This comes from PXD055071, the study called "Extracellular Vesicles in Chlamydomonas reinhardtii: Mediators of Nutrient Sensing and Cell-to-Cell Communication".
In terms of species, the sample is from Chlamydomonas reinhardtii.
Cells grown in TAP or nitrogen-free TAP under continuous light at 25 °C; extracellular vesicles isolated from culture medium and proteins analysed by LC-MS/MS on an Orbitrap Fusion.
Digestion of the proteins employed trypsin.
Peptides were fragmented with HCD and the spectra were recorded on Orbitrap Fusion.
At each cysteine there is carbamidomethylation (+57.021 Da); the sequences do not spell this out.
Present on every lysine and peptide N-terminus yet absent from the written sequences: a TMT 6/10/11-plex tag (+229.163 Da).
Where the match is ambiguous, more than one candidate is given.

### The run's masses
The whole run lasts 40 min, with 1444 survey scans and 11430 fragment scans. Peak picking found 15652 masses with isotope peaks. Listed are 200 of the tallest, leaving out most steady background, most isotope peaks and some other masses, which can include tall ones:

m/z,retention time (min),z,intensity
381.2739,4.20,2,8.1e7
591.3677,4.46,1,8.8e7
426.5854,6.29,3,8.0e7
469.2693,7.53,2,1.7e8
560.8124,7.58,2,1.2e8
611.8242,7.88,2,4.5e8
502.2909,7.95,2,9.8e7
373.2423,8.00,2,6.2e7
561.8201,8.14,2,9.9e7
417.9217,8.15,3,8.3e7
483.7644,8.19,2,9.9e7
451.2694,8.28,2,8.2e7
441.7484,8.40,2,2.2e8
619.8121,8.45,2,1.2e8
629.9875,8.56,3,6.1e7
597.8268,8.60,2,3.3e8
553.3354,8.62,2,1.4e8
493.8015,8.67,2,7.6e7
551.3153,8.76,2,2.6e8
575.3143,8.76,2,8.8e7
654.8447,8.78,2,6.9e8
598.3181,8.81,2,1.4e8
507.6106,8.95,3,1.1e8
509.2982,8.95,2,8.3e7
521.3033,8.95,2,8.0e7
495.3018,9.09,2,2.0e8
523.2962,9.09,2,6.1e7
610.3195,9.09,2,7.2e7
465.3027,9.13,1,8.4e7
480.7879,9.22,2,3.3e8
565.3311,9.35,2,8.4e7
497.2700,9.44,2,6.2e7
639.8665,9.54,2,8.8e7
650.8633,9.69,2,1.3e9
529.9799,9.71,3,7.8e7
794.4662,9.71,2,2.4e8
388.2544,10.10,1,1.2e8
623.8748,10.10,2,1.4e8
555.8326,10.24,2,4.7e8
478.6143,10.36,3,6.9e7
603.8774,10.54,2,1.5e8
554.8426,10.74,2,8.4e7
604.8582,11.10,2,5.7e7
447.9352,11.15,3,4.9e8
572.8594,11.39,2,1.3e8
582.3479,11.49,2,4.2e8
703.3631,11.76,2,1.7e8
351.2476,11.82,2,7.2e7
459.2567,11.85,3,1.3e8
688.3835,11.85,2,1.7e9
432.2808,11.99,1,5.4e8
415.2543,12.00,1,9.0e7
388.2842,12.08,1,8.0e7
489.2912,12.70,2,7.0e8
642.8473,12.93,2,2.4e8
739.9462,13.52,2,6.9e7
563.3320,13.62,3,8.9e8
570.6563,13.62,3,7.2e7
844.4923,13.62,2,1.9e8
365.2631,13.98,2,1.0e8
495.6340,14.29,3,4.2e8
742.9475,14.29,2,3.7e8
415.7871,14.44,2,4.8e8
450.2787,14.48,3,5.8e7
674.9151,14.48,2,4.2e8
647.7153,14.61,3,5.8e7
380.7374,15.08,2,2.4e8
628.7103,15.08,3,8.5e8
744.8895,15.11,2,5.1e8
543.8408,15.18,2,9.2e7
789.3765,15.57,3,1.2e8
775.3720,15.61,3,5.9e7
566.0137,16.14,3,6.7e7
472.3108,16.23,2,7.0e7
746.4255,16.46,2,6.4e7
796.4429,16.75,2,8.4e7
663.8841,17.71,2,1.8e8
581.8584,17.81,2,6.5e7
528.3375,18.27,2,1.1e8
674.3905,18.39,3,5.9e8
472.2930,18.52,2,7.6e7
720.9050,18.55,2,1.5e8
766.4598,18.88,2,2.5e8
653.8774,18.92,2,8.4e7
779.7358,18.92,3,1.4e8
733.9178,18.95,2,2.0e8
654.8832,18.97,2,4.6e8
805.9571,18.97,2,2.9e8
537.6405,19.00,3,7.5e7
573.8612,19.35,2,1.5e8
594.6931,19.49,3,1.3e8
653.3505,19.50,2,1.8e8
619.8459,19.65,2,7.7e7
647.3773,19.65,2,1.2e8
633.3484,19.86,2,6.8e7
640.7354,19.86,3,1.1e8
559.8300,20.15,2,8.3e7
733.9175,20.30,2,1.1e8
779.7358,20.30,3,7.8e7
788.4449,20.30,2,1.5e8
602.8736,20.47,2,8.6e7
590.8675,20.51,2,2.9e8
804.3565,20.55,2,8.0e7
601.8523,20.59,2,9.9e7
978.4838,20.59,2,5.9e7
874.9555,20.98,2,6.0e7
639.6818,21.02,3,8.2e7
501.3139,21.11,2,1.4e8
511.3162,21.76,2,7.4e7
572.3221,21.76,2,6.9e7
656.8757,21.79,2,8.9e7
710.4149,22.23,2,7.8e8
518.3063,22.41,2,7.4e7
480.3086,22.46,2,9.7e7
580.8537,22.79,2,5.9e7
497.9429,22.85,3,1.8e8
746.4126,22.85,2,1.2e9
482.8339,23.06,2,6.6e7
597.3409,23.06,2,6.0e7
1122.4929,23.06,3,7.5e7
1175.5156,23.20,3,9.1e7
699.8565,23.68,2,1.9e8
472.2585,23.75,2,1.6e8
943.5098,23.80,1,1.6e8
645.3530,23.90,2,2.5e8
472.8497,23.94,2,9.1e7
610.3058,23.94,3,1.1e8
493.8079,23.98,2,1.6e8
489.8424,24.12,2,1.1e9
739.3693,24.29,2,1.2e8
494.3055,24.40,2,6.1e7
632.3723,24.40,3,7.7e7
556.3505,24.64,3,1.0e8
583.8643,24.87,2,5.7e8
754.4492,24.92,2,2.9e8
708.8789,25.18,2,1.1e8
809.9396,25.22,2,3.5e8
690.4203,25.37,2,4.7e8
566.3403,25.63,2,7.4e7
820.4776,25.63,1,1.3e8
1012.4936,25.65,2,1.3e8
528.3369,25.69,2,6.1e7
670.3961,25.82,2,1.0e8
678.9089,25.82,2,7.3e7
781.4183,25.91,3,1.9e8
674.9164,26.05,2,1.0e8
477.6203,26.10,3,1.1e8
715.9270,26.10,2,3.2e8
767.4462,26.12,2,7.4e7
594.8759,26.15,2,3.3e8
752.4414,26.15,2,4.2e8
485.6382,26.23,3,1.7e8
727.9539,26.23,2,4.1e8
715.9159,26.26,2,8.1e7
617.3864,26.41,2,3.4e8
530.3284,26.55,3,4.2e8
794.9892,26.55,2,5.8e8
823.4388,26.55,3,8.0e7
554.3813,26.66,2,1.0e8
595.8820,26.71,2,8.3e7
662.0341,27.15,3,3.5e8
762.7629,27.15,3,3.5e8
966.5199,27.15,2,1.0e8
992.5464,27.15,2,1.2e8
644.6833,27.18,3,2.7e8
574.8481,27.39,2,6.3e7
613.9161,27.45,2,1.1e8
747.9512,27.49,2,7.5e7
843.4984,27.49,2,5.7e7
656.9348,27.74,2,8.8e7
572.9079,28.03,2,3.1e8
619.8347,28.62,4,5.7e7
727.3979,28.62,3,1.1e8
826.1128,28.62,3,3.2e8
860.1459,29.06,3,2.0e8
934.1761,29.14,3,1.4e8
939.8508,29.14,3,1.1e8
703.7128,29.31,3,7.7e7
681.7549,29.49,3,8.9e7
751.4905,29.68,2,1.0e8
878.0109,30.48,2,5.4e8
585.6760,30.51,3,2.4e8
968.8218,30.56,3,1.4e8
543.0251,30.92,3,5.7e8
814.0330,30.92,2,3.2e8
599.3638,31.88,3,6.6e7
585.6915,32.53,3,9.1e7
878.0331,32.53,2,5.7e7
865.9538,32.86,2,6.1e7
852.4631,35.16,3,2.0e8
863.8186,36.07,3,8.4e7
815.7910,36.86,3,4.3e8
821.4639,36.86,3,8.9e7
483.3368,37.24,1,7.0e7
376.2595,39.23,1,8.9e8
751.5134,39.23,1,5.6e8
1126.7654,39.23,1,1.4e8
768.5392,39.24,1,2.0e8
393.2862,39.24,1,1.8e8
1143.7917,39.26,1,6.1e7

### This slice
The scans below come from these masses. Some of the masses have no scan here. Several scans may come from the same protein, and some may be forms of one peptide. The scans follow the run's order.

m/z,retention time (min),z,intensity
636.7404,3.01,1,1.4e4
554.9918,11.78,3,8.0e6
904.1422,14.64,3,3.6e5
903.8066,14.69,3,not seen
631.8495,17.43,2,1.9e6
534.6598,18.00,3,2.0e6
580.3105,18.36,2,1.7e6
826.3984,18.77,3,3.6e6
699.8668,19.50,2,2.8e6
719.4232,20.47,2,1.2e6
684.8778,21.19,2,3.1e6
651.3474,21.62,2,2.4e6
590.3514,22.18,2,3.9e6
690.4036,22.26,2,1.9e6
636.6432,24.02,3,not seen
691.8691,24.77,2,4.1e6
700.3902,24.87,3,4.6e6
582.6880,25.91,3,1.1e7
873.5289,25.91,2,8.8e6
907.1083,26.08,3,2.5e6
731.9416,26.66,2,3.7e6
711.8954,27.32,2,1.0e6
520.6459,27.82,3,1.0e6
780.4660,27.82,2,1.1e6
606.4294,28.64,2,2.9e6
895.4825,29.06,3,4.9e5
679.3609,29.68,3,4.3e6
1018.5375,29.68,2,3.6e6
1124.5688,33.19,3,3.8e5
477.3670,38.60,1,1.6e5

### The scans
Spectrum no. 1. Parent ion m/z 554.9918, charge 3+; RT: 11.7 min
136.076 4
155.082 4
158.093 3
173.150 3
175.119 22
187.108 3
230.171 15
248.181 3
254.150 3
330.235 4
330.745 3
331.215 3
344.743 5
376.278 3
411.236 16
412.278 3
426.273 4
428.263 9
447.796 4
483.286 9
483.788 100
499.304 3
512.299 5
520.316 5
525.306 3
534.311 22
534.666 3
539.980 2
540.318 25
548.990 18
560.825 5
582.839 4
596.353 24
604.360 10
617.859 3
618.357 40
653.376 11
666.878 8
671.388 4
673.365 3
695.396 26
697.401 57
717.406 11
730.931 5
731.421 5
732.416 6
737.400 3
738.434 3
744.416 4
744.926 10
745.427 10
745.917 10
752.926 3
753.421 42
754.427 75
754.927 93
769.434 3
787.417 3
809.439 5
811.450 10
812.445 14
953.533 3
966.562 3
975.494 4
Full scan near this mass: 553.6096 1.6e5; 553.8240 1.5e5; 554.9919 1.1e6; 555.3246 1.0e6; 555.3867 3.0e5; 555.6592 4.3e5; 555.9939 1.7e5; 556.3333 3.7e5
Putative IDs:
1. TKYDTPAPGVR - 0.99
Interpreted peaks: Y immonium (136.076); internal PG (155.082); y1-NH3 (158.093); y1 (175.119); whole tag (230.171); internal PGV (254.150); b1 (331.215); b2++ (344.743); y4-NH3 (411.236); b3++ (426.273); y4 (428.263); b4++ (483.788); y5 (499.304); b5-H2O++ (525.306); b5++ (534.311); precursor-H2O+++ (548.990); b6++ (582.839); y6 (596.353); b7++ (618.357); b8++ (666.878); b9++ (695.396); y7 (697.401); internal KYDT (737.400); b10++ (744.926); b10++ iso1 (745.427); b4 (966.562); y9 (975.494)

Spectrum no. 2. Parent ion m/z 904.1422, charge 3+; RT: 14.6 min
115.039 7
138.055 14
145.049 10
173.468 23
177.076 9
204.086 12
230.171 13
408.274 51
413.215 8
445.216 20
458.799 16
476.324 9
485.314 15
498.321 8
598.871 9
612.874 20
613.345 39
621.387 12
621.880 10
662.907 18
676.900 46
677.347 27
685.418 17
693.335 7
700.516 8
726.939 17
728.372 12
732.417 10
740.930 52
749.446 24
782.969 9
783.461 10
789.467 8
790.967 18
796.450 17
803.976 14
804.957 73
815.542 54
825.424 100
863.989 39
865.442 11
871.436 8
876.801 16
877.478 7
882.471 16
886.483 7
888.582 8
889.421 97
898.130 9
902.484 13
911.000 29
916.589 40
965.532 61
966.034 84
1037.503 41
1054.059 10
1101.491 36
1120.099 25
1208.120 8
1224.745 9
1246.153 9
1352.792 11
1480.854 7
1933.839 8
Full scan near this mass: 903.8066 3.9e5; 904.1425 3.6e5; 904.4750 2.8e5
Putative IDs:
1. LKDTPPNQQQPDPN(+0.98)GLQM(+15.99)GR with an M+1 precursor - 0.70
Interpreted peaks: whole tag (230.171); b3++ (408.274); y8-CH4SO++ (413.215); y8++ (445.216); b4++ (458.799); b5-H2O++ (498.321); b7++ (612.874); y6-CH4SO (613.345); b8++ (676.900); y6 (677.347); internal PPNQQQ (693.335); b2 (700.516); y7-CH4SO (728.372); b9-NH3++ (732.417); b9++ (740.930); b10-NH3++ (796.450); b10++ (804.957); b3 (815.542); y8-CH4SO (825.424); precursor-CH4SO+++ (882.471); y8 (889.421); precursor-NH3+++ (898.130); b12-NH3++ (902.484); b12++ (911.000); b4 (916.589); y10-CH4SO (1037.503); y10 (1101.491); b7 (1224.745); b8 (1352.792); b9 (1480.854)

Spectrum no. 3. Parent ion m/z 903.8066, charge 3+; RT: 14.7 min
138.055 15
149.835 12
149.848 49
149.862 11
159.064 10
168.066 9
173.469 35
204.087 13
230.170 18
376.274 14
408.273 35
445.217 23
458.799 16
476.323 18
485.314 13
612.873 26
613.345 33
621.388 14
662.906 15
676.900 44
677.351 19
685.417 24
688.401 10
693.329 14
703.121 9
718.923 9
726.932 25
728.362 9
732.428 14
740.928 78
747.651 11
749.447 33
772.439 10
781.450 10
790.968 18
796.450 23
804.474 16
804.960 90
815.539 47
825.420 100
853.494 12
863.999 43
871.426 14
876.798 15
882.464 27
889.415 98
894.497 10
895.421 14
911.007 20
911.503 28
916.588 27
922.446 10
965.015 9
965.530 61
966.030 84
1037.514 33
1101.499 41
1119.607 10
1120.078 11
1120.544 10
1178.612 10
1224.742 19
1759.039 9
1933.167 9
Putative IDs:
1. LKDTPPNQQQPDPN(+0.98)GLQM(+15.99)GR - 0.65
Interpreted peaks: whole tag (230.170); b3++ (408.273); y8++ (445.217); b4++ (458.799); b7++ (612.873); y6-CH4SO (613.345); b8++ (676.900); y6 (677.351); internal PPNQQQ (693.329); b9-NH3++ (732.428); b9++ (740.928); b10-NH3++ (796.450); b10++ (804.960); b3 (815.539); y8-CH4SO (825.420); b11++ (853.494); y8 (889.415); b12++ (911.007); b12++ iso1 (911.503); b4 (916.588); y10 (1101.499); b7 (1224.742)

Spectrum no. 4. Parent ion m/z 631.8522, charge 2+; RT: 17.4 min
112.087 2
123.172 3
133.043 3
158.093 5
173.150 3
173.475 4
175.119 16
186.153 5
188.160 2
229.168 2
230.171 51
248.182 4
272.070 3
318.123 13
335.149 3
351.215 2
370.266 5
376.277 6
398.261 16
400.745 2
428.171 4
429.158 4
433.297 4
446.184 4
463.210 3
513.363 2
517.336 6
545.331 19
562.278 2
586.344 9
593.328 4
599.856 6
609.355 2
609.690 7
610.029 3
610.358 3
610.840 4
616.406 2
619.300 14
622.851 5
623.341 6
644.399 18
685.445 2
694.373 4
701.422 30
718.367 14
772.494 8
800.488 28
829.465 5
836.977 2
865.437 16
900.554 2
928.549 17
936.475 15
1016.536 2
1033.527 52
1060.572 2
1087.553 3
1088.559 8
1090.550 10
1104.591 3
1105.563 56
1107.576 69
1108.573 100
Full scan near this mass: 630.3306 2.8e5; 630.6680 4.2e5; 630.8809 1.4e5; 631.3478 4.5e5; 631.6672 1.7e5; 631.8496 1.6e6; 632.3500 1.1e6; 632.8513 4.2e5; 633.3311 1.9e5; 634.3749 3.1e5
Putative IDs:
1. PAFVGVQCR - 0.90
Interpreted peaks: R-NH3 immonium (112.087); C(cam) immonium (133.043); y1-NH3 (158.093); y1 (175.119); whole tag (230.171); y2-NH3 (318.123); y2 (335.149); a2 (370.266); b2 (398.261); y3-NH3 (446.184); y3 (463.210); a3 (517.336); b3 (545.331); y4 (562.278); a4 (616.406); y5 (619.300); precursor-NH3++ (623.341); b4 (644.399); b5 (701.422); y6 (718.367); a6 (772.494); b6 (800.488); y7 (865.437); a7 (900.554); b7 (928.549); y8 (936.475)

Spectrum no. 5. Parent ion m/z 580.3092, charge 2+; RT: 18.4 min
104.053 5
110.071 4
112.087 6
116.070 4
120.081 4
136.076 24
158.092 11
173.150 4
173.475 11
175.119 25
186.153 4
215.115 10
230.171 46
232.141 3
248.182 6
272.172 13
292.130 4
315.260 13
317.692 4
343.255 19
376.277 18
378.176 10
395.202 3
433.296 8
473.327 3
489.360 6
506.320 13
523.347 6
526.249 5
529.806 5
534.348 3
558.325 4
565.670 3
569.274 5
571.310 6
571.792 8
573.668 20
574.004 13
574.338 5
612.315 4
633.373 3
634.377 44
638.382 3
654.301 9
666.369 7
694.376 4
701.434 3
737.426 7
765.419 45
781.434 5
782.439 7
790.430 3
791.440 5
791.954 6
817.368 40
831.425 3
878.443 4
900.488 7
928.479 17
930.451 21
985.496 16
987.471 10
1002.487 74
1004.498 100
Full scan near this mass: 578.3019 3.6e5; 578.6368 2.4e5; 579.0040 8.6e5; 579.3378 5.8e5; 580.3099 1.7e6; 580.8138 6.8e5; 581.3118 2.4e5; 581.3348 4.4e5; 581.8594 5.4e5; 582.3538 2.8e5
Putative IDs:
1. LYQMYGR - 0.99
Interpreted peaks: M immonium (104.053); R-NH3 immonium (112.087); Y immonium (136.076); y1-NH3 (158.092); y1 (175.119); y2-NH3 (215.115); whole tag (230.171); y2 (232.141); internal YQ (292.130); a1 (315.260); b1 (343.255); y3-NH3 (378.176); y3 (395.202); b2 (506.320); y4 (526.249); precursor-H2O++ (571.310); precursor-NH3++ (571.792); b3 (634.377); y5 (654.301); a4 (737.426); b4 (765.419); y6 (817.368); a5 (900.488); b5 (928.479); b6 (985.496)

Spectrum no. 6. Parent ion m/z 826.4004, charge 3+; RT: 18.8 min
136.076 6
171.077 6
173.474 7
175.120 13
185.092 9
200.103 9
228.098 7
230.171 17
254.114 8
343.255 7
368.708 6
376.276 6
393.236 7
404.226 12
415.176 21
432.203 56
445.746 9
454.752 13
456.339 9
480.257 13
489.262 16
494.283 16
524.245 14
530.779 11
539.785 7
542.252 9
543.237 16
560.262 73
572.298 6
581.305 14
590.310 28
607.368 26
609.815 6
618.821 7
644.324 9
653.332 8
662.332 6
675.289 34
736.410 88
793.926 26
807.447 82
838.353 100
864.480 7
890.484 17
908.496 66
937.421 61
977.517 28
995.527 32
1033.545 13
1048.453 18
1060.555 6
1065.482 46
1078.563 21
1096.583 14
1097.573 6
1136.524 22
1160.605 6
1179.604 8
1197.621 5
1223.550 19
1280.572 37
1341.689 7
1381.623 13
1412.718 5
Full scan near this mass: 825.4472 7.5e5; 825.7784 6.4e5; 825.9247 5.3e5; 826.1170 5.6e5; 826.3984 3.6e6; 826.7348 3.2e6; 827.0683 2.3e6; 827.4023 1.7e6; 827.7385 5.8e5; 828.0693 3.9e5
Putative IDs:
1. YTLEATSTTGSAQVYDQPCR - 0.99
Interpreted peaks: Y immonium (136.076); y1 (175.120); internal AQ (200.103); whole tag (230.171); b1 (393.236); y3-NH3 (415.176); y3 (432.203); b2 (494.283); y8-H2O++ (524.245); y4-H2O (542.252); y4-NH3 (543.237); y4 (560.262); b3 (607.368); y5 (675.289); b4 (736.410); b5 (807.447); y6 (838.353); b6-H2O (890.484); b6 (908.496); y7 (937.421); b7-H2O (977.517); b7 (995.527); y8-NH3 (1048.453); y8 (1065.482); b8-H2O (1078.563); b8 (1096.583); y9 (1136.524); b9-H2O (1179.604); b9 (1197.621); y10 (1223.550); y11 (1280.572); b11 (1341.689); y12 (1381.623); b12 (1412.718)

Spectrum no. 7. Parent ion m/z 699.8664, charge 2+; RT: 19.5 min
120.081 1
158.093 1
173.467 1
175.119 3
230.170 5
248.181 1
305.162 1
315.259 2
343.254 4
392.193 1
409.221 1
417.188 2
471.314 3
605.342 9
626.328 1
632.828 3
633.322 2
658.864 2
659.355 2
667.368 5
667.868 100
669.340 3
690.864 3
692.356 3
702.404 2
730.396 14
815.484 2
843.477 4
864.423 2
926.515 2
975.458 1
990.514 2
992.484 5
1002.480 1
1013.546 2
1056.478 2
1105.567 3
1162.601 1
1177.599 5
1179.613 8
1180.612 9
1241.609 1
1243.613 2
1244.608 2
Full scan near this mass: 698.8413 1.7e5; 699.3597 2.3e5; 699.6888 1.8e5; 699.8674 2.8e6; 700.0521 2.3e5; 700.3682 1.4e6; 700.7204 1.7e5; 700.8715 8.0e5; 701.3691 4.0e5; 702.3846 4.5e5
Putative IDs:
1. LQSGDLM(+15.99)SFR - 0.99
Interpreted peaks: F immonium (120.081); y1-NH3 (158.093); y1 (175.119); whole tag (230.170); y2-NH3 (305.162); a1 (315.259); b1 (343.254); y3-NH3 (392.193); y3 (409.221); b2 (471.314); y5-CH4SO (605.342); precursor-CH4SO++ (667.868); y5 (669.340); precursor-H2O++ (690.864); a5 (702.404); b5 (730.396); a6 (815.484); b6 (843.477); y8-CH4SO (864.423); b7-CH4SO (926.515); b7 (990.514); y9-CH4SO (992.484); b8-CH4SO (1013.546); y9 (1056.478)

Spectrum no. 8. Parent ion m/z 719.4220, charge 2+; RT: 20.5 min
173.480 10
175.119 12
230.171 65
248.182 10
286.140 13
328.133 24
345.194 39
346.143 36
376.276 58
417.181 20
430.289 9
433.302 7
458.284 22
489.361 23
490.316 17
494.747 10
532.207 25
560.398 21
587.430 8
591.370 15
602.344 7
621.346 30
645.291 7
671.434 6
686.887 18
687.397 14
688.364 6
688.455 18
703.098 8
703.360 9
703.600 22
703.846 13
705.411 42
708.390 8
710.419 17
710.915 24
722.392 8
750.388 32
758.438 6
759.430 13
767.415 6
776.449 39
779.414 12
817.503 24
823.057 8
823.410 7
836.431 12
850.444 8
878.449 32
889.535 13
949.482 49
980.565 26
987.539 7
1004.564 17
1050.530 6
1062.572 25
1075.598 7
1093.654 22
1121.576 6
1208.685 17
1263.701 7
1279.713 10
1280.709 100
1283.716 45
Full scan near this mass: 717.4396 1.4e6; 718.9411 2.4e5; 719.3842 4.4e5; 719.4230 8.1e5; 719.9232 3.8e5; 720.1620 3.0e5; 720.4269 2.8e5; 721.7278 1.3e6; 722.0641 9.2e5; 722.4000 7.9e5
Putative IDs:
1. DLYEQAIK - 0.99
Interpreted peaks: whole tag (230.171); b1 (345.194); y1 (376.276); a2 (430.289); b2 (458.284); y2 (489.361); y3 (560.398); b3 (621.346); y4-NH3 (671.434); y4 (688.455); precursor-H2O++ (710.419); precursor-NH3++ (710.915); a4 (722.392); b4 (750.388); y5 (817.503); b5 (878.449); b6 (949.482); y6 (980.565); b7 (1062.572); y7 (1093.654)

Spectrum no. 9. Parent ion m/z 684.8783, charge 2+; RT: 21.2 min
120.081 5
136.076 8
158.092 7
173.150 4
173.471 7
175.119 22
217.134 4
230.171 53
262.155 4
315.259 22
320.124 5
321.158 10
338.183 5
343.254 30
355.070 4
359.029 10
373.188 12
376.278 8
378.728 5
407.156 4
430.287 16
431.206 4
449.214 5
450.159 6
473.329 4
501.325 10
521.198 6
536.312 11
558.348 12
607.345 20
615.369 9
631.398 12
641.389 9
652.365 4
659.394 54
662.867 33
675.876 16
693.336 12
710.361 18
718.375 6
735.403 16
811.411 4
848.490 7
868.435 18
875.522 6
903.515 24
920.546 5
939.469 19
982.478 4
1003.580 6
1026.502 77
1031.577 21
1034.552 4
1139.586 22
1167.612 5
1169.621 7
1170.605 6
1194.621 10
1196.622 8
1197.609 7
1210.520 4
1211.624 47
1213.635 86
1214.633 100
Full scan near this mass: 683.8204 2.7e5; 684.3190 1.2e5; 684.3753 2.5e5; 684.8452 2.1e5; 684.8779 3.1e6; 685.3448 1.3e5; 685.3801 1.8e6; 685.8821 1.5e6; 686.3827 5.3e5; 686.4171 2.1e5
Putative IDs:
1. LSAGTPFQYR - 0.99
Interpreted peaks: F immonium (120.081); Y immonium (136.076); y1-NH3 (158.092); y1 (175.119); whole tag (230.171); a1 (315.259); y2-NH3 (321.158); y2 (338.183); b1 (343.254); internal PFQ (373.188); b2 (430.287); y3-NH3 (449.214); a3 (473.329); b3 (501.325); b4 (558.348); a5 (631.398); b5-H2O (641.389); b5 (659.394); precursor-H2O++ (675.876); y5-NH3 (693.336); y5 (710.361); y6 (811.411); y7 (868.435); a7 (875.522); b7 (903.515); y8 (939.469); a8 (1003.580); y9 (1026.502); b8 (1031.577)

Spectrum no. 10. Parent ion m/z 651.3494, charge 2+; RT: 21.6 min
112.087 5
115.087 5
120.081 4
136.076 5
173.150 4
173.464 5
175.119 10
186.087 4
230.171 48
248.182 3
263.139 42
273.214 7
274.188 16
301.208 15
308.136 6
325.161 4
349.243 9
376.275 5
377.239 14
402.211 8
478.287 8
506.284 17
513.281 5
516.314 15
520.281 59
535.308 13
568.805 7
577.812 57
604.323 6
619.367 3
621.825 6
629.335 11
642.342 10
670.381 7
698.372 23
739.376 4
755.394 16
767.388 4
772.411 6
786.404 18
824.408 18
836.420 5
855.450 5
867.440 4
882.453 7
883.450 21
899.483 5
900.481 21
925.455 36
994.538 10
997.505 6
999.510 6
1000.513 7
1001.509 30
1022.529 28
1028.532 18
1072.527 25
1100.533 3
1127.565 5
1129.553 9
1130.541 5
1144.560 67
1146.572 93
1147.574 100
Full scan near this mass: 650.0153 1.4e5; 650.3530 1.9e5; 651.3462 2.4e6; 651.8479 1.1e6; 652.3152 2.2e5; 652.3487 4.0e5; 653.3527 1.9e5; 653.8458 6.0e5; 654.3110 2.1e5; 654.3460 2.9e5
Putative IDs:
1. FTGYGQRPF - 0.99
Interpreted peaks: R-NH3 immonium (112.087); F immonium (120.081); Y immonium (136.076); whole tag (230.171); y2 (263.139); a1 (349.243); b1 (377.239); y3-NH3 (402.211); b2 (478.287); b7++ (520.281); b3 (535.308); b8++ (568.805); y5 (604.323); precursor-H2O++ (642.342); a4 (670.381); b4 (698.372); b5 (755.394); y6 (767.388); y7 (824.408); b6 (883.450); y8 (925.455); b7-NH3 (1022.529)

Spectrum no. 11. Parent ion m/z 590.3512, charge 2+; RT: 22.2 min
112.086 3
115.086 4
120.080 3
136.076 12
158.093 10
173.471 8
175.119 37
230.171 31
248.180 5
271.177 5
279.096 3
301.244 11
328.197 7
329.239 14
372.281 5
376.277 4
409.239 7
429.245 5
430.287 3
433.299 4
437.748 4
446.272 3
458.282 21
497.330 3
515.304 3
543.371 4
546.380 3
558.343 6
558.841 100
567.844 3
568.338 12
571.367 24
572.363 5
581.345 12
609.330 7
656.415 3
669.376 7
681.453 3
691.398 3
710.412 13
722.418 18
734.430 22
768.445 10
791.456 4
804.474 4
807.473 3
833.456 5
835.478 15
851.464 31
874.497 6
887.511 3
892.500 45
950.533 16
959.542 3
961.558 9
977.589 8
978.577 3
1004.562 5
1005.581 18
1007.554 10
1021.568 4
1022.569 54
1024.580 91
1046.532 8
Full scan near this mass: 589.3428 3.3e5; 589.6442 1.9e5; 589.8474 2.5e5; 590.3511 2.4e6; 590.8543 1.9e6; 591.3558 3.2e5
Putative IDs:
1. VELYTGLR - 0.99
Interpreted peaks: R-NH3 immonium (112.086); Y immonium (136.076); y1-NH3 (158.093); y1 (175.119); whole tag (230.171); y2-NH3 (271.177); a1 (301.244); y3-NH3 (328.197); b1 (329.239); y4-NH3 (429.245); a2 (430.287); y4 (446.272); b2 (458.282); a3 (543.371); b3 (571.367); precursor-H2O++ (581.345); y6 (722.418); b4 (734.430); y7-H2O (833.456); b5 (835.478); y7 (851.464); b6-H2O (874.497); b6 (892.500); a7 (977.589); b7 (1005.581)

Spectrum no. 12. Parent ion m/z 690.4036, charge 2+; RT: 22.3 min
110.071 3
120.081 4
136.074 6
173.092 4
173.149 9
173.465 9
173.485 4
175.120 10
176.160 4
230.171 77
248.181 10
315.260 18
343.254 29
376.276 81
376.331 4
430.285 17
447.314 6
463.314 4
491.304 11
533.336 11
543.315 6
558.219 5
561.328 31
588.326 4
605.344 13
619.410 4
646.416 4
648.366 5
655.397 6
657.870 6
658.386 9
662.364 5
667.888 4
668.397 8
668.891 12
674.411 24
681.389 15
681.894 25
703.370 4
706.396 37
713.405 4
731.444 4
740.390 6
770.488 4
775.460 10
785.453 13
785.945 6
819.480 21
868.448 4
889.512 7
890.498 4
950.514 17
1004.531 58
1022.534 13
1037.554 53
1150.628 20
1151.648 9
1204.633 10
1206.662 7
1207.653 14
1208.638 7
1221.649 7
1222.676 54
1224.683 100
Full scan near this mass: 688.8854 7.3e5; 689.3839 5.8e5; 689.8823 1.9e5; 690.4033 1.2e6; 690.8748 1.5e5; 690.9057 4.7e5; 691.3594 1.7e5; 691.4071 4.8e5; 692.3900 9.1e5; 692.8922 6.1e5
Putative IDs:
1. LSMITNDK - 0.99
Interpreted peaks: whole tag (230.171); a1 (315.260); b1 (343.254); y1 (376.276); b2 (430.285); y2 (491.304); a3 (533.336); b3-H2O (543.315); b3 (561.328); y3-NH3 (588.326); y3 (605.344); a4 (646.416); b4 (674.411); precursor-H2O++ (681.389); precursor-NH3++ (681.894); y4 (706.396); b5 (775.460); y5 (819.480); b6 (889.512); y6 (950.514); b7 (1004.531); y7 (1037.554)

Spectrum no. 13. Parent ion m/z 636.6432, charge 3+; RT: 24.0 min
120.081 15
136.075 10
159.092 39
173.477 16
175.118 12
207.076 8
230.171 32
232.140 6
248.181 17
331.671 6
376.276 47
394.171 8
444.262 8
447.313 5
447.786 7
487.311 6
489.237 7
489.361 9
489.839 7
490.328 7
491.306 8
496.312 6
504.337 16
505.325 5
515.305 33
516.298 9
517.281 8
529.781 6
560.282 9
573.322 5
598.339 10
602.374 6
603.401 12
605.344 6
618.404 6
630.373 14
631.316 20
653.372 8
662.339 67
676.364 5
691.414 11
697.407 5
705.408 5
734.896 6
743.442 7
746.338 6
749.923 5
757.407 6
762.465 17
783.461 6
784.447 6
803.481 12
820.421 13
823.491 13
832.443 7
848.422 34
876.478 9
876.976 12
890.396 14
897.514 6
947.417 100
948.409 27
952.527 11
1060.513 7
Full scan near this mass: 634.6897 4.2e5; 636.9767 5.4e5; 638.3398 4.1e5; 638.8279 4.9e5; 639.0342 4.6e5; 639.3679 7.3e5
Putative IDs:
1. DVAM(+15.99)WLGGSDAAQEGR - 0.99
Interpreted peaks: W immonium (159.092); y1 (175.118); whole tag (230.171); y2 (232.140); b2 (444.262); a3 (487.311); y4 (489.237); b3 (515.305); y5 (560.282); b4-CH4SO (598.339); y6 (631.316); b4 (662.339); y7 (746.338); a5 (820.421); b5 (848.422); y9 (890.396); y10 (947.417); y11 (1060.513)

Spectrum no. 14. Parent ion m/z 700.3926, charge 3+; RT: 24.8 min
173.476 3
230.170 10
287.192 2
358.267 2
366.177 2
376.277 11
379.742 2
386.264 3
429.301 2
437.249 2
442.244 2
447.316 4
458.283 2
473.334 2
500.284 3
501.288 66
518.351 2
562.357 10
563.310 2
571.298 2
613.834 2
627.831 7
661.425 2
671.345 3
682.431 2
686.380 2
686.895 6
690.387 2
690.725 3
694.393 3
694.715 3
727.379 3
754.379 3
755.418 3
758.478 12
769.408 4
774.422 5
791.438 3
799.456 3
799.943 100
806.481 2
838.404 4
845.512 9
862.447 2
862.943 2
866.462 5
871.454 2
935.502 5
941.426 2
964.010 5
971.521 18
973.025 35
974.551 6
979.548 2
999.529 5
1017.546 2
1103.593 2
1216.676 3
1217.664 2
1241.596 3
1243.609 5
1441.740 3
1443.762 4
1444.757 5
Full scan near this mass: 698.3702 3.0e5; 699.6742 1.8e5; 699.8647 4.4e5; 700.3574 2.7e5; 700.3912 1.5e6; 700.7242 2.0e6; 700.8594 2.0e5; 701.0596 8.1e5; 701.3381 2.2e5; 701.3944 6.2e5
Putative IDs:
1. GVDPERLEESPVWK - 0.99
Interpreted peaks: whole tag (230.170); b1 (287.192); a2 (358.267); y1 (376.277); y4++ (379.742); b2 (386.264); b6++ (442.244); b3 (501.288); y2 (562.357); b8++ (563.310); b9++ (627.831); y3 (661.425); b10++ (671.345); y9++ (686.895); precursor-H2O+++ (694.393); precursor-NH3+++ (694.715); b5 (727.379); internal PERLEE (754.379); y4 (758.478); b12++ (769.408); y11++ (799.943); y5 (845.512); b13++ (862.447); b13++ iso1 (862.943); b6-NH3 (866.462); y6 (974.551); b7-NH3 (979.548); y7 (1103.593); y8 (1216.676)

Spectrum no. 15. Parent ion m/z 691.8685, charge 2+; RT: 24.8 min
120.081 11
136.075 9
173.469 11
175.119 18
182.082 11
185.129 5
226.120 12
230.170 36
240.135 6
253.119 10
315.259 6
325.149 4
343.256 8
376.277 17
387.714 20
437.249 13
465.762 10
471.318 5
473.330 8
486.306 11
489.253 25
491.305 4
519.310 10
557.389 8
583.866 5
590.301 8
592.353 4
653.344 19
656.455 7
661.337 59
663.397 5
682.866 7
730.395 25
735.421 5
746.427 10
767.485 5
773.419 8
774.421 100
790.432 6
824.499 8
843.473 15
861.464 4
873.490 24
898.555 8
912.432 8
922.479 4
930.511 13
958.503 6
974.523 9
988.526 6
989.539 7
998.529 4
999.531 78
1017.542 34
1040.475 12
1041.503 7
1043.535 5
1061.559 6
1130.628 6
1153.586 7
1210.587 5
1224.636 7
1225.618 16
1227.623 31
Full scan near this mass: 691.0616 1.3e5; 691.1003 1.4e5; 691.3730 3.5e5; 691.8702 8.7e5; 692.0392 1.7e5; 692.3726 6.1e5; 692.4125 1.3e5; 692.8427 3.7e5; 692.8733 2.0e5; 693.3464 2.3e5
Relative to scan 7, this peptide measures about 16.00 Da lighter. Recurring here: scan 7's b1, b2, b5, b6 and y1. Moved by the same mass: that scan's b7 to 974.523, y5 to 653.344, y9 to 1040.475.
Putative IDs:
1. LQSGDLMSFR - 0.99
Interpreted peaks: F immonium (120.081); y1 (175.119); whole tag (230.170); a1 (315.259); b1 (343.256); b2 (471.318); y5 (653.344); precursor-H2O++ (682.866); b5 (730.395); b6 (843.473); y8 (912.432); b7 (974.523); y9 (1040.475); b8-H2O (1043.535); b8 (1061.559)

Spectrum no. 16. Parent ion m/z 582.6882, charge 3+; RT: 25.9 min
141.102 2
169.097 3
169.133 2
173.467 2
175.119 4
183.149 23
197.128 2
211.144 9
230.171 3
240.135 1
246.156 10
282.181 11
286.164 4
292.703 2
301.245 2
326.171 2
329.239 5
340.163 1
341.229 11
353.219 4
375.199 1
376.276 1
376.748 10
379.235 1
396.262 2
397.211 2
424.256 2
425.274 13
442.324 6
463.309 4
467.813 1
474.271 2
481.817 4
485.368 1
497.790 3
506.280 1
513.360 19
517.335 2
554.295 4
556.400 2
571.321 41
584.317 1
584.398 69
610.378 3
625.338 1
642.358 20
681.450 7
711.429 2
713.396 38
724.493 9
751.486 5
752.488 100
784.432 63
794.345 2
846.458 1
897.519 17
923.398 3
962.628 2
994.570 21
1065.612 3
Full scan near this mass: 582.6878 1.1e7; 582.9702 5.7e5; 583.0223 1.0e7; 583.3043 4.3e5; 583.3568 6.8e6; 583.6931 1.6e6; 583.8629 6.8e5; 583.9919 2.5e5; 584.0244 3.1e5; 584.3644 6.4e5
Putative IDs:
1. VLAAPAPIAAAPVEAR - 0.99
Interpreted peaks: internal AP-CO (141.102); internal AP (169.097); internal PV-CO (169.133); y1 (175.119); internal PI-CO (183.149); internal PV (197.128); internal PI (211.144); whole tag (230.171); internal AAP (240.135); y2 (246.156); internal API (282.181); y5++ (286.164); a1 (301.245); internal PVE (326.171); b1 (329.239); internal LAAP (353.219); y3 (375.199); internal PAPI (379.235); internal APVE (397.211); internal PIAAA (424.256); b2 (442.324); y4 (474.271); a3 (485.368); y10++ (497.790); b3 (513.360); y5-NH3 (554.295); a4 (556.400); y5 (571.321); b4 (584.398); y6-NH3 (625.338); y6 (642.358); b5 (681.450); y7 (713.396); a6 (724.493); b6 (752.488); y8 (784.432); y9 (897.519); b8 (962.628); y10 (994.570); y11 (1065.612)

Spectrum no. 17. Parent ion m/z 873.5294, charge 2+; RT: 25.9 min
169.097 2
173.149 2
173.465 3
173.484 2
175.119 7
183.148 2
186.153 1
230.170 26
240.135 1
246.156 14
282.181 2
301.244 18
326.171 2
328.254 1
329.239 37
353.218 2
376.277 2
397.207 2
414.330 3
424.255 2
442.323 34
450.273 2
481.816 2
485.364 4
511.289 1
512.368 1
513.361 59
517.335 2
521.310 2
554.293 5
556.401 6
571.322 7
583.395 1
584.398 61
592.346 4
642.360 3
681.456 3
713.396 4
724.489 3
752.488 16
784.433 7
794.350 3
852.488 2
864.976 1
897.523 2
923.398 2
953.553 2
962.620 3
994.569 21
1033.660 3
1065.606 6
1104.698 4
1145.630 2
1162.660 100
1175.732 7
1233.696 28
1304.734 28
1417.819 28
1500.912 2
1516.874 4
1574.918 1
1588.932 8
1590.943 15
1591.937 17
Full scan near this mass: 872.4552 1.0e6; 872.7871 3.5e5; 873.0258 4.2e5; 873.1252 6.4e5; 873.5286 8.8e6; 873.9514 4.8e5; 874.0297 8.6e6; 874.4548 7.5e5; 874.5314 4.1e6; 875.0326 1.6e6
Same neutral mass as scan 16, at another charge and at about the same time. Shared peaks include scan 16's y2, y5, y6, y7, y8, y9, y10 and y11.
Putative IDs:
1. VLAAPAPIAAAPVEAR - 0.99
Interpreted peaks: internal AP (169.097); y1 (175.119); whole tag (230.170); internal AAP (240.135); y2 (246.156); internal API (282.181); a1 (301.244); internal PVE (326.171); b1 (329.239); internal LAAP (353.218); internal APVE (397.207); a2 (414.330); internal PIAAA (424.255); b2 (442.323); internal PAPIA (450.273); a3 (485.364); b3 (513.361); internal PAPIAA (521.310); y5-NH3 (554.293); a4 (556.401); y5 (571.322); b4 (584.398); y6 (642.360); b5 (681.456); y7 (713.396); a6 (724.489); b6 (752.488); y8 (784.433); y9 (897.523); b8 (962.620); y10 (994.569); b9 (1033.660); y11 (1065.606); b10 (1104.698); y12-NH3 (1145.630); y12 (1162.660); b11 (1175.732); y13 (1233.696); y14 (1304.734); y15 (1417.819); b14 (1500.912)

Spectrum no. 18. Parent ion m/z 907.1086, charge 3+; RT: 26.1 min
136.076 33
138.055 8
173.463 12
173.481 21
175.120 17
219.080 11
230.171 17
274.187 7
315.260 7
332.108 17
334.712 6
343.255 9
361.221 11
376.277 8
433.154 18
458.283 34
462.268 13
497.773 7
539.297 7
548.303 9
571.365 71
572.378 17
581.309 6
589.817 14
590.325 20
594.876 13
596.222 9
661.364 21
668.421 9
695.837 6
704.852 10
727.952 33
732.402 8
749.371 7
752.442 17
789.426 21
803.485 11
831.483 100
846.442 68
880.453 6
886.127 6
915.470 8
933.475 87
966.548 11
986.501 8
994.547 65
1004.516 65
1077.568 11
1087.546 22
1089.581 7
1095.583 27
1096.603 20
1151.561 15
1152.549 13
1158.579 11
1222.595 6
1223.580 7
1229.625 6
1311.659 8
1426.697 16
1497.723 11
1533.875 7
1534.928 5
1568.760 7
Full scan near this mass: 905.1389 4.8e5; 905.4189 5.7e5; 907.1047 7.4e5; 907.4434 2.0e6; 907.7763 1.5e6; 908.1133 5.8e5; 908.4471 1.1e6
Putative IDs:
1. LDLPYYTTDDAAM(+15.99)ASGGAAQTSVR - 0.99
Interpreted peaks: Y immonium (136.076); y1 (175.120); internal AM(+15.99) (219.080); whole tag (230.171); y2 (274.187); a1 (315.260); internal TDD (332.108); b1 (343.255); y3 (361.221); internal TTDD (433.154); b2 (458.283); y4 (462.268); b3 (571.365); y5 (590.325); y6 (661.364); b4 (668.421); y7 (732.402); y8 (789.426); a5 (803.485); b5 (831.483); y9 (846.442); y10-H2O (915.470); y10 (933.475); a6 (966.548); y11-H2O (986.501); b6 (994.547); y11 (1004.516); b7-H2O (1077.568); y12-CH4SO (1087.546); b7 (1095.583); y12 (1151.561); y13 (1222.595); y14-CH4SO (1229.625); b9 (1311.659); b10 (1426.697); b11 (1497.723); b12 (1568.760)

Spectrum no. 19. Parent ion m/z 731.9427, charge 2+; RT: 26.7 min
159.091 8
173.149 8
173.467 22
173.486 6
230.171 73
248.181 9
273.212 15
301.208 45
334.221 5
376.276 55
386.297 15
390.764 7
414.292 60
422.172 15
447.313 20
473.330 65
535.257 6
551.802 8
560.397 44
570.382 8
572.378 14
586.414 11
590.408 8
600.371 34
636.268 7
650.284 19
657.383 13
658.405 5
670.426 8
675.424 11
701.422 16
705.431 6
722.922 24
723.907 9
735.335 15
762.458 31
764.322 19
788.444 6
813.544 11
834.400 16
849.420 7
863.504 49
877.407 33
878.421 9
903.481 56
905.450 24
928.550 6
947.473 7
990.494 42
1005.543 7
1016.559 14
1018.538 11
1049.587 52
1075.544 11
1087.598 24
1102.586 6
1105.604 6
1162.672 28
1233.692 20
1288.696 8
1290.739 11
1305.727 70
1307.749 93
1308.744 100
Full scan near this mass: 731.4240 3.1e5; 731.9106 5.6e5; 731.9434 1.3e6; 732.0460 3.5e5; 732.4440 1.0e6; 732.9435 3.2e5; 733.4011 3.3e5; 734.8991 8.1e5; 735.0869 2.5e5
Putative IDs:
1. ALWTSDLAK - 0.90
Interpreted peaks: W immonium (159.091); whole tag (230.171); a1 (273.212); b1 (301.208); y1 (376.276); a2 (386.297); b2 (414.292); y2 (447.313); y3 (560.397); a3 (572.378); b3 (600.371); y4 (675.424); b4 (701.422); y5 (762.458); b5 (788.444); y6 (863.504); b6 (903.481); b7 (1016.559); y7 (1049.587); b8 (1087.598); y8 (1162.672)

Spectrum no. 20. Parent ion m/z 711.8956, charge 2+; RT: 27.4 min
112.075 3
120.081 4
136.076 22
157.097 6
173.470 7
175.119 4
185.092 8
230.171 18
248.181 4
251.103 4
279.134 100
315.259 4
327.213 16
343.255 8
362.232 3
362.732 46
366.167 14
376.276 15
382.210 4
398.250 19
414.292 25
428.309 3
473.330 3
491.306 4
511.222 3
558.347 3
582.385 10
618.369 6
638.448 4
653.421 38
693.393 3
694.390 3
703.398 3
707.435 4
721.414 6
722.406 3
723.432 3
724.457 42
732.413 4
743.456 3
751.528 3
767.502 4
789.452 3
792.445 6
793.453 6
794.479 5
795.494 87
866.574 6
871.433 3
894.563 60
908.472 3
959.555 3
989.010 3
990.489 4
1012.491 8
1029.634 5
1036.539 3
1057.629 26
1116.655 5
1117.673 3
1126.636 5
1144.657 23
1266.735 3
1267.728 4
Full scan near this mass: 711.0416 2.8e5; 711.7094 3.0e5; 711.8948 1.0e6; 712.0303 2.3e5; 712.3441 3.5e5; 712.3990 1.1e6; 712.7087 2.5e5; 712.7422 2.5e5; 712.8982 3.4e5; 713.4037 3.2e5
Putative IDs:
1. LAPAAAAVYSPY - 0.99
Interpreted peaks: Y immonium (136.076); internal SP-CO (157.097); internal SP (185.092); whole tag (230.171); internal YS (251.103); y2 (279.134); a1 (315.259); b1 (343.255); y3 (366.167); internal PAAAA (382.210); b2 (414.292); y4-H2O (511.222); b4 (582.385); b5 (653.421); b6 (724.457); a7 (767.502); b7 (795.494); a8 (866.574); b8 (894.563); a9 (1029.634); b9 (1057.629); b10 (1144.657)

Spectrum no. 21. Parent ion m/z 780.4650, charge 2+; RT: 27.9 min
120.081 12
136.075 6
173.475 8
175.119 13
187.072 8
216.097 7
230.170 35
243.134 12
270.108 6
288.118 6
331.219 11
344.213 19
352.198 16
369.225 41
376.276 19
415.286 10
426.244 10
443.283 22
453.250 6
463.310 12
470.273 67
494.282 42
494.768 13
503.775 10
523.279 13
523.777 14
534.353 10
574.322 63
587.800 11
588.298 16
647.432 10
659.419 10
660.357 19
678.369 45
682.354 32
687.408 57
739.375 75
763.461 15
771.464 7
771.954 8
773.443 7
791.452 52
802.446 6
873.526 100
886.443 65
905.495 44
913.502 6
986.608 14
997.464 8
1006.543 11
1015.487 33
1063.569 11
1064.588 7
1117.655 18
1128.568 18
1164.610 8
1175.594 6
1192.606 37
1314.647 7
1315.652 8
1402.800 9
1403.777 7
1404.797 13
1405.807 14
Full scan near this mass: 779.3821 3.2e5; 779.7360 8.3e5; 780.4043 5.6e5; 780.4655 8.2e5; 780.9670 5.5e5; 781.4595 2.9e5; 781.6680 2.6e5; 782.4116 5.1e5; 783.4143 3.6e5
Putative IDs:
1. NVMIPELASK - 0.99
Interpreted peaks: whole tag (230.170); b1 (344.213); y1 (376.276); a2 (415.286); b2 (443.283); y2 (463.310); y3 (534.353); b3 (574.322); y4 (647.432); b4 (687.408); precursor-H2O++ (771.464); precursor-NH3++ (771.954); y6 (873.526); b6 (913.502); y7 (986.608); y8 (1117.655)

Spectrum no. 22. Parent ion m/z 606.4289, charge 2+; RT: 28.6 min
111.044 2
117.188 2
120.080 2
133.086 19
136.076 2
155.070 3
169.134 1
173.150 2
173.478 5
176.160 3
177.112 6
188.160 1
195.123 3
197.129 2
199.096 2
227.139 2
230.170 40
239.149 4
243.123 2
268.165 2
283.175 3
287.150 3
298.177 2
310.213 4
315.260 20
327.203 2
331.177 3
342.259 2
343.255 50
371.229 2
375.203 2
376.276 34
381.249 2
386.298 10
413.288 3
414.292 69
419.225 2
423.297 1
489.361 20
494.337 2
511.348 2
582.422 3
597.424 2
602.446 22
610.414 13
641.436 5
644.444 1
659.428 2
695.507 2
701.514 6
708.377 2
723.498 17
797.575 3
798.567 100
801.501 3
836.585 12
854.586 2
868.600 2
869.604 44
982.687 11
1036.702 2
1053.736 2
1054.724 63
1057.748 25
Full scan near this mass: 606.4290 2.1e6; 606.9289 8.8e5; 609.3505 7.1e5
Putative IDs:
1. LAPVLIK - 0.99
Interpreted peaks: internal PV-CO (169.134); internal PV (197.129); whole tag (230.170); internal APV (268.165); internal PVL (310.213); a1 (315.260); b1 (343.255); y1 (376.276); internal APVL (381.249); a2 (386.298); b2 (414.292); internal PVLI (423.297); y2 (489.361); b3 (511.348); a4 (582.422); precursor-H2O++ (597.424); y3 (602.446); b4 (610.414); a5 (695.507); y4 (701.514); b5 (723.498); y5 (798.567); b6 (836.585); y6 (869.604)

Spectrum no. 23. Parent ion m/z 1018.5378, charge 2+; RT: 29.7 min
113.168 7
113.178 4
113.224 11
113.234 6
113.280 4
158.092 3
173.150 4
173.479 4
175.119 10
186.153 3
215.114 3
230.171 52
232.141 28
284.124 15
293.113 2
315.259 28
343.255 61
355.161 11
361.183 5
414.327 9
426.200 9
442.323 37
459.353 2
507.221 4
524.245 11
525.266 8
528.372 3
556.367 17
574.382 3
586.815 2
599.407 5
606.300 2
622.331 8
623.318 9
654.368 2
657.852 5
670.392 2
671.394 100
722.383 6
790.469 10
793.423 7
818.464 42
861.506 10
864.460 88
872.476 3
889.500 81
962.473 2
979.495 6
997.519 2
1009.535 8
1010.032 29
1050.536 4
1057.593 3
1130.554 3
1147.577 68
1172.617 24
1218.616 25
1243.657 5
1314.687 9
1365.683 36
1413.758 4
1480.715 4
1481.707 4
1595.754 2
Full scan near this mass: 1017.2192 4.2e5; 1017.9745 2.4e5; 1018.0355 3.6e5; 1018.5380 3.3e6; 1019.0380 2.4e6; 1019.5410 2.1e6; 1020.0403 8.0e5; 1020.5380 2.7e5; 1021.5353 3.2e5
Putative IDs:
1. LVNDFAPADAAVVYEGR - 0.99
Interpreted peaks: y1-NH3 (158.092); y1 (175.119); y2-NH3 (215.114); whole tag (230.171); y2 (232.141); internal PAD (284.124); internal YE (293.113); a1 (315.259); b1 (343.255); internal APAD (355.161); y3 (361.183); a2 (414.327); internal PADAA (426.200); b2 (442.323); y4-NH3 (507.221); y4 (524.245); internal PADAAV (525.266); a3 (528.372); b3 (556.367); y5 (623.318); b4-NH3 (654.368); b4 (671.394); y6 (722.383); a5 (790.469); y7 (793.423); b5 (818.464); a6 (861.506); y8 (864.460); b6-NH3 (872.476); b6 (889.500); y9 (979.495); precursor-H2O++ (1009.535); precursor-NH3++ (1010.032); b8 (1057.593); y11-NH3 (1130.554); y11 (1147.577); b9 (1172.617); y12 (1218.616); b10 (1243.657); b11 (1314.687); y13 (1365.683); b12 (1413.758); y14 (1480.715); y14 iso1 (1481.707)

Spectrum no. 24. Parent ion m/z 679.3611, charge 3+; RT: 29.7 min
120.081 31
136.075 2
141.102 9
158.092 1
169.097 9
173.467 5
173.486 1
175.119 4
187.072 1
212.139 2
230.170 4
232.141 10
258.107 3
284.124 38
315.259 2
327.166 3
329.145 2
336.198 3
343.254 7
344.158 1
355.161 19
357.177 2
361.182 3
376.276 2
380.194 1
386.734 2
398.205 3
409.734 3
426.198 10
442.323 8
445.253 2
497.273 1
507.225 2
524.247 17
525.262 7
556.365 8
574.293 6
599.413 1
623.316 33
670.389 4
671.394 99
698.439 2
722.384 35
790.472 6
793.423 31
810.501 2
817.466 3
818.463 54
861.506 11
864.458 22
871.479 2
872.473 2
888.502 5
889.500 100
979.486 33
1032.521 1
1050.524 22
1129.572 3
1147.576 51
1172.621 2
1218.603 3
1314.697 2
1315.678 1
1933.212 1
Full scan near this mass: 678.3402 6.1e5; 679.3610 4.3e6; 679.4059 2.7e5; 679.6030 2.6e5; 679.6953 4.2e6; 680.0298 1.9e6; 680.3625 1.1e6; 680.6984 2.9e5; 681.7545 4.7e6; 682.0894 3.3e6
Same neutral mass as scan 23, at another charge and at about the same time. Recurring here: scan 23's y4, y5, y6, y7, y8, y9, y11 and y12.
Putative IDs:
1. LVNDFAPADAAVVYEGR - 0.99
Interpreted peaks: F immonium (120.081); Y immonium (136.075); internal AP-CO (141.102); y1-NH3 (158.092); internal AP (169.097); y1 (175.119); internal AD (187.072); whole tag (230.170); y2 (232.141); internal ADA (258.107); internal PAD (284.124); a1 (315.259); internal VND (329.145); b1 (343.254); y3-NH3 (344.158); internal APAD (355.161); internal DAAV (357.177); y3 (361.182); internal PADAA (426.198); b2 (442.323); y4-NH3 (507.225); y4 (524.247); b3 (556.365); y11++ (574.293); y5 (623.316); b4 (671.394); y6 (722.384); a5 (790.472); y7 (793.423); b5 (818.463); a6 (861.506); y8 (864.458); b6-NH3 (872.473); b6 (889.500); y9 (979.486); y10-H2O (1032.521); y10 (1050.524); y11-H2O (1129.572); y11 (1147.576); b9 (1172.621); y12 (1218.603); b11 (1314.697)

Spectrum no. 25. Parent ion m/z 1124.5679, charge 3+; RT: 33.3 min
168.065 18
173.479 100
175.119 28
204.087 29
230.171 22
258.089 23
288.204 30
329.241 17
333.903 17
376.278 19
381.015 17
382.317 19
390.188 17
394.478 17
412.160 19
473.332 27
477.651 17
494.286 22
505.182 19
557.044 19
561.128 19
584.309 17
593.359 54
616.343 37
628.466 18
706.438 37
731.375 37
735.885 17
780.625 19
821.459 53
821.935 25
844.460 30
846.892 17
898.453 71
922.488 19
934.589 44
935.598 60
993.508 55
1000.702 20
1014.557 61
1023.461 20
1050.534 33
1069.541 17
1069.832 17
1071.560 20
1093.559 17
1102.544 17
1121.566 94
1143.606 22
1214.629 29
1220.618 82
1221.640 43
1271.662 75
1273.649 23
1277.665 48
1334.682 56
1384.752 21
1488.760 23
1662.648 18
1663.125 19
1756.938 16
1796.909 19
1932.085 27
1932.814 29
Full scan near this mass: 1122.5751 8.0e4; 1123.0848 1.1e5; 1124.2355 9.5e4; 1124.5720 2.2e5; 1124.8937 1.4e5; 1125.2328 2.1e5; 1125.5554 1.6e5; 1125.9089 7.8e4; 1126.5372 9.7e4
Putative IDs:
1. TYVLDGDGAVGGPGSPGPCLGAEGLLDQAELR with an M+1 precursor - 0.99
Interpreted peaks: y1 (175.119); whole tag (230.171); internal PC (258.089); y2 (288.204); b2 (494.286); b3 (593.359); y5 (616.343); b4 (706.438); y6 (731.375); b5 (821.459); y7 (844.460); y17++ (898.453); b7 (993.508); y9 (1014.557); b8 (1050.534); b9 (1121.566); y10 (1143.606); y11 (1214.629); b10 (1220.618); y12 (1271.662); b11 (1277.665); b12 (1334.682); y13 (1384.752); b14 (1488.760)

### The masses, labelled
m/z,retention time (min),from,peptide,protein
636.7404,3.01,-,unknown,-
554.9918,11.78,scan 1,TKYDTPAPGVR,Chitinase (A0A2K3DBP7)
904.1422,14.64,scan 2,LKDTPPNQQQPDPN(+0.98)GLQM(+15.99)GR with an M+1 precursor (uncertain),"Chitinase (A0A2K3DBP7), if the peptide is right"
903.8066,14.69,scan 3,LKDTPPNQQQPDPN(+0.98)GLQM(+15.99)GR (uncertain),"Chitinase (A0A2K3DBP7), if the peptide is right"
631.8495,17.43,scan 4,PAFVGVQCR,Chitinase (A0A2K3DBP7)
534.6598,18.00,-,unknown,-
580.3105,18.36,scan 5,LYQMYGR,Chitinase (A0A2K3DBP7)
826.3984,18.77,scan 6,YTLEATSTTGSAQVYDQPCR,Chitinase (A0A2K3DBP7)
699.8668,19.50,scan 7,LQSGDLM(+15.99)SFR,Chitinase (A0A2K3DBP7)
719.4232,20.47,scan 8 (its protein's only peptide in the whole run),DLYEQAIK,Uncharacterized protein (A0A2K3D3K4) (rests on one peptide)
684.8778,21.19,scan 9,LSAGTPFQYR,Chitinase (A0A2K3DBP7)
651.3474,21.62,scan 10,FTGYGQRPF,Chitinase (A0A2K3DBP7)
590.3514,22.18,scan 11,VELYTGLR,Chitinase (A0A2K3DBP7)
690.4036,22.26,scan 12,LSMITNDK,Chitinase (A0A2K3DBP7)
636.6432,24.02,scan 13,DVAM(+15.99)WLGGSDAAQEGR,Chitinase (A0A2K3DBP7)
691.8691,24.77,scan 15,LQSGDLMSFR,Chitinase (A0A2K3DBP7)
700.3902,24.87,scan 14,GVDPERLEESPVWK,Chitinase (A0A2K3DBP7)
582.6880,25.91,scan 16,VLAAPAPIAAAPVEAR,Chitinase (A0A2K3DBP7)
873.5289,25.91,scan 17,VLAAPAPIAAAPVEAR,Chitinase (A0A2K3DBP7)
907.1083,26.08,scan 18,LDLPYYTTDDAAM(+15.99)ASGGAAQTSVR,Chitinase (A0A2K3DBP7)
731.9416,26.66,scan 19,ALWTSDLAK,Chitinase (A0A2K3DBP7)
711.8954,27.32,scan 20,LAPAAAAVYSPY,Chitinase (A0A2K3DBP7)
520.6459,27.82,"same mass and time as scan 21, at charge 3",NVMIPELASK,Chitinase (A0A2K3DBP7)
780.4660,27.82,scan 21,NVMIPELASK,Chitinase (A0A2K3DBP7)
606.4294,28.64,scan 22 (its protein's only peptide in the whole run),LAPVLIK,Glycylpeptide N-tetradecanoyltransferase (A0A2K3DM01) (rests on one peptide)
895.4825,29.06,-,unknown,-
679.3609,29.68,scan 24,LVNDFAPADAAVVYEGR,Chitinase (A0A2K3DBP7)
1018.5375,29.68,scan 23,LVNDFAPADAAVVYEGR,Chitinase (A0A2K3DBP7)
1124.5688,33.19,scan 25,TYVLDGDGAVGGPGSPGPCLGAEGLLDQAELR with an M+1 precursor,Chitinase (A0A2K3DBP7)
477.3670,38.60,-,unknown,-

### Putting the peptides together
- Scans 1, 4, 5, 6, 7, 9, 10, 11, 12, 13, 14, 15, 16, 17, 18, 19, 20, 21, 23, 24 and 25: 18 peptides of Chitinase (CHLRE_10g458350v5, A0A2K3DBP7). These scans cover residues 34-50, 294-302, 869-884, 1175-1206, 1230-1241, 1395-1410, 3061-3084, 3109-3118, 3584-3591, 3808-3816, 4514-4533, 6558-6576, 6767-6777, 7194-7200, 7333-7340, 7876-7885 and 7974-7987 of its 9051 residues. Scans 2 and 3 may belong here too.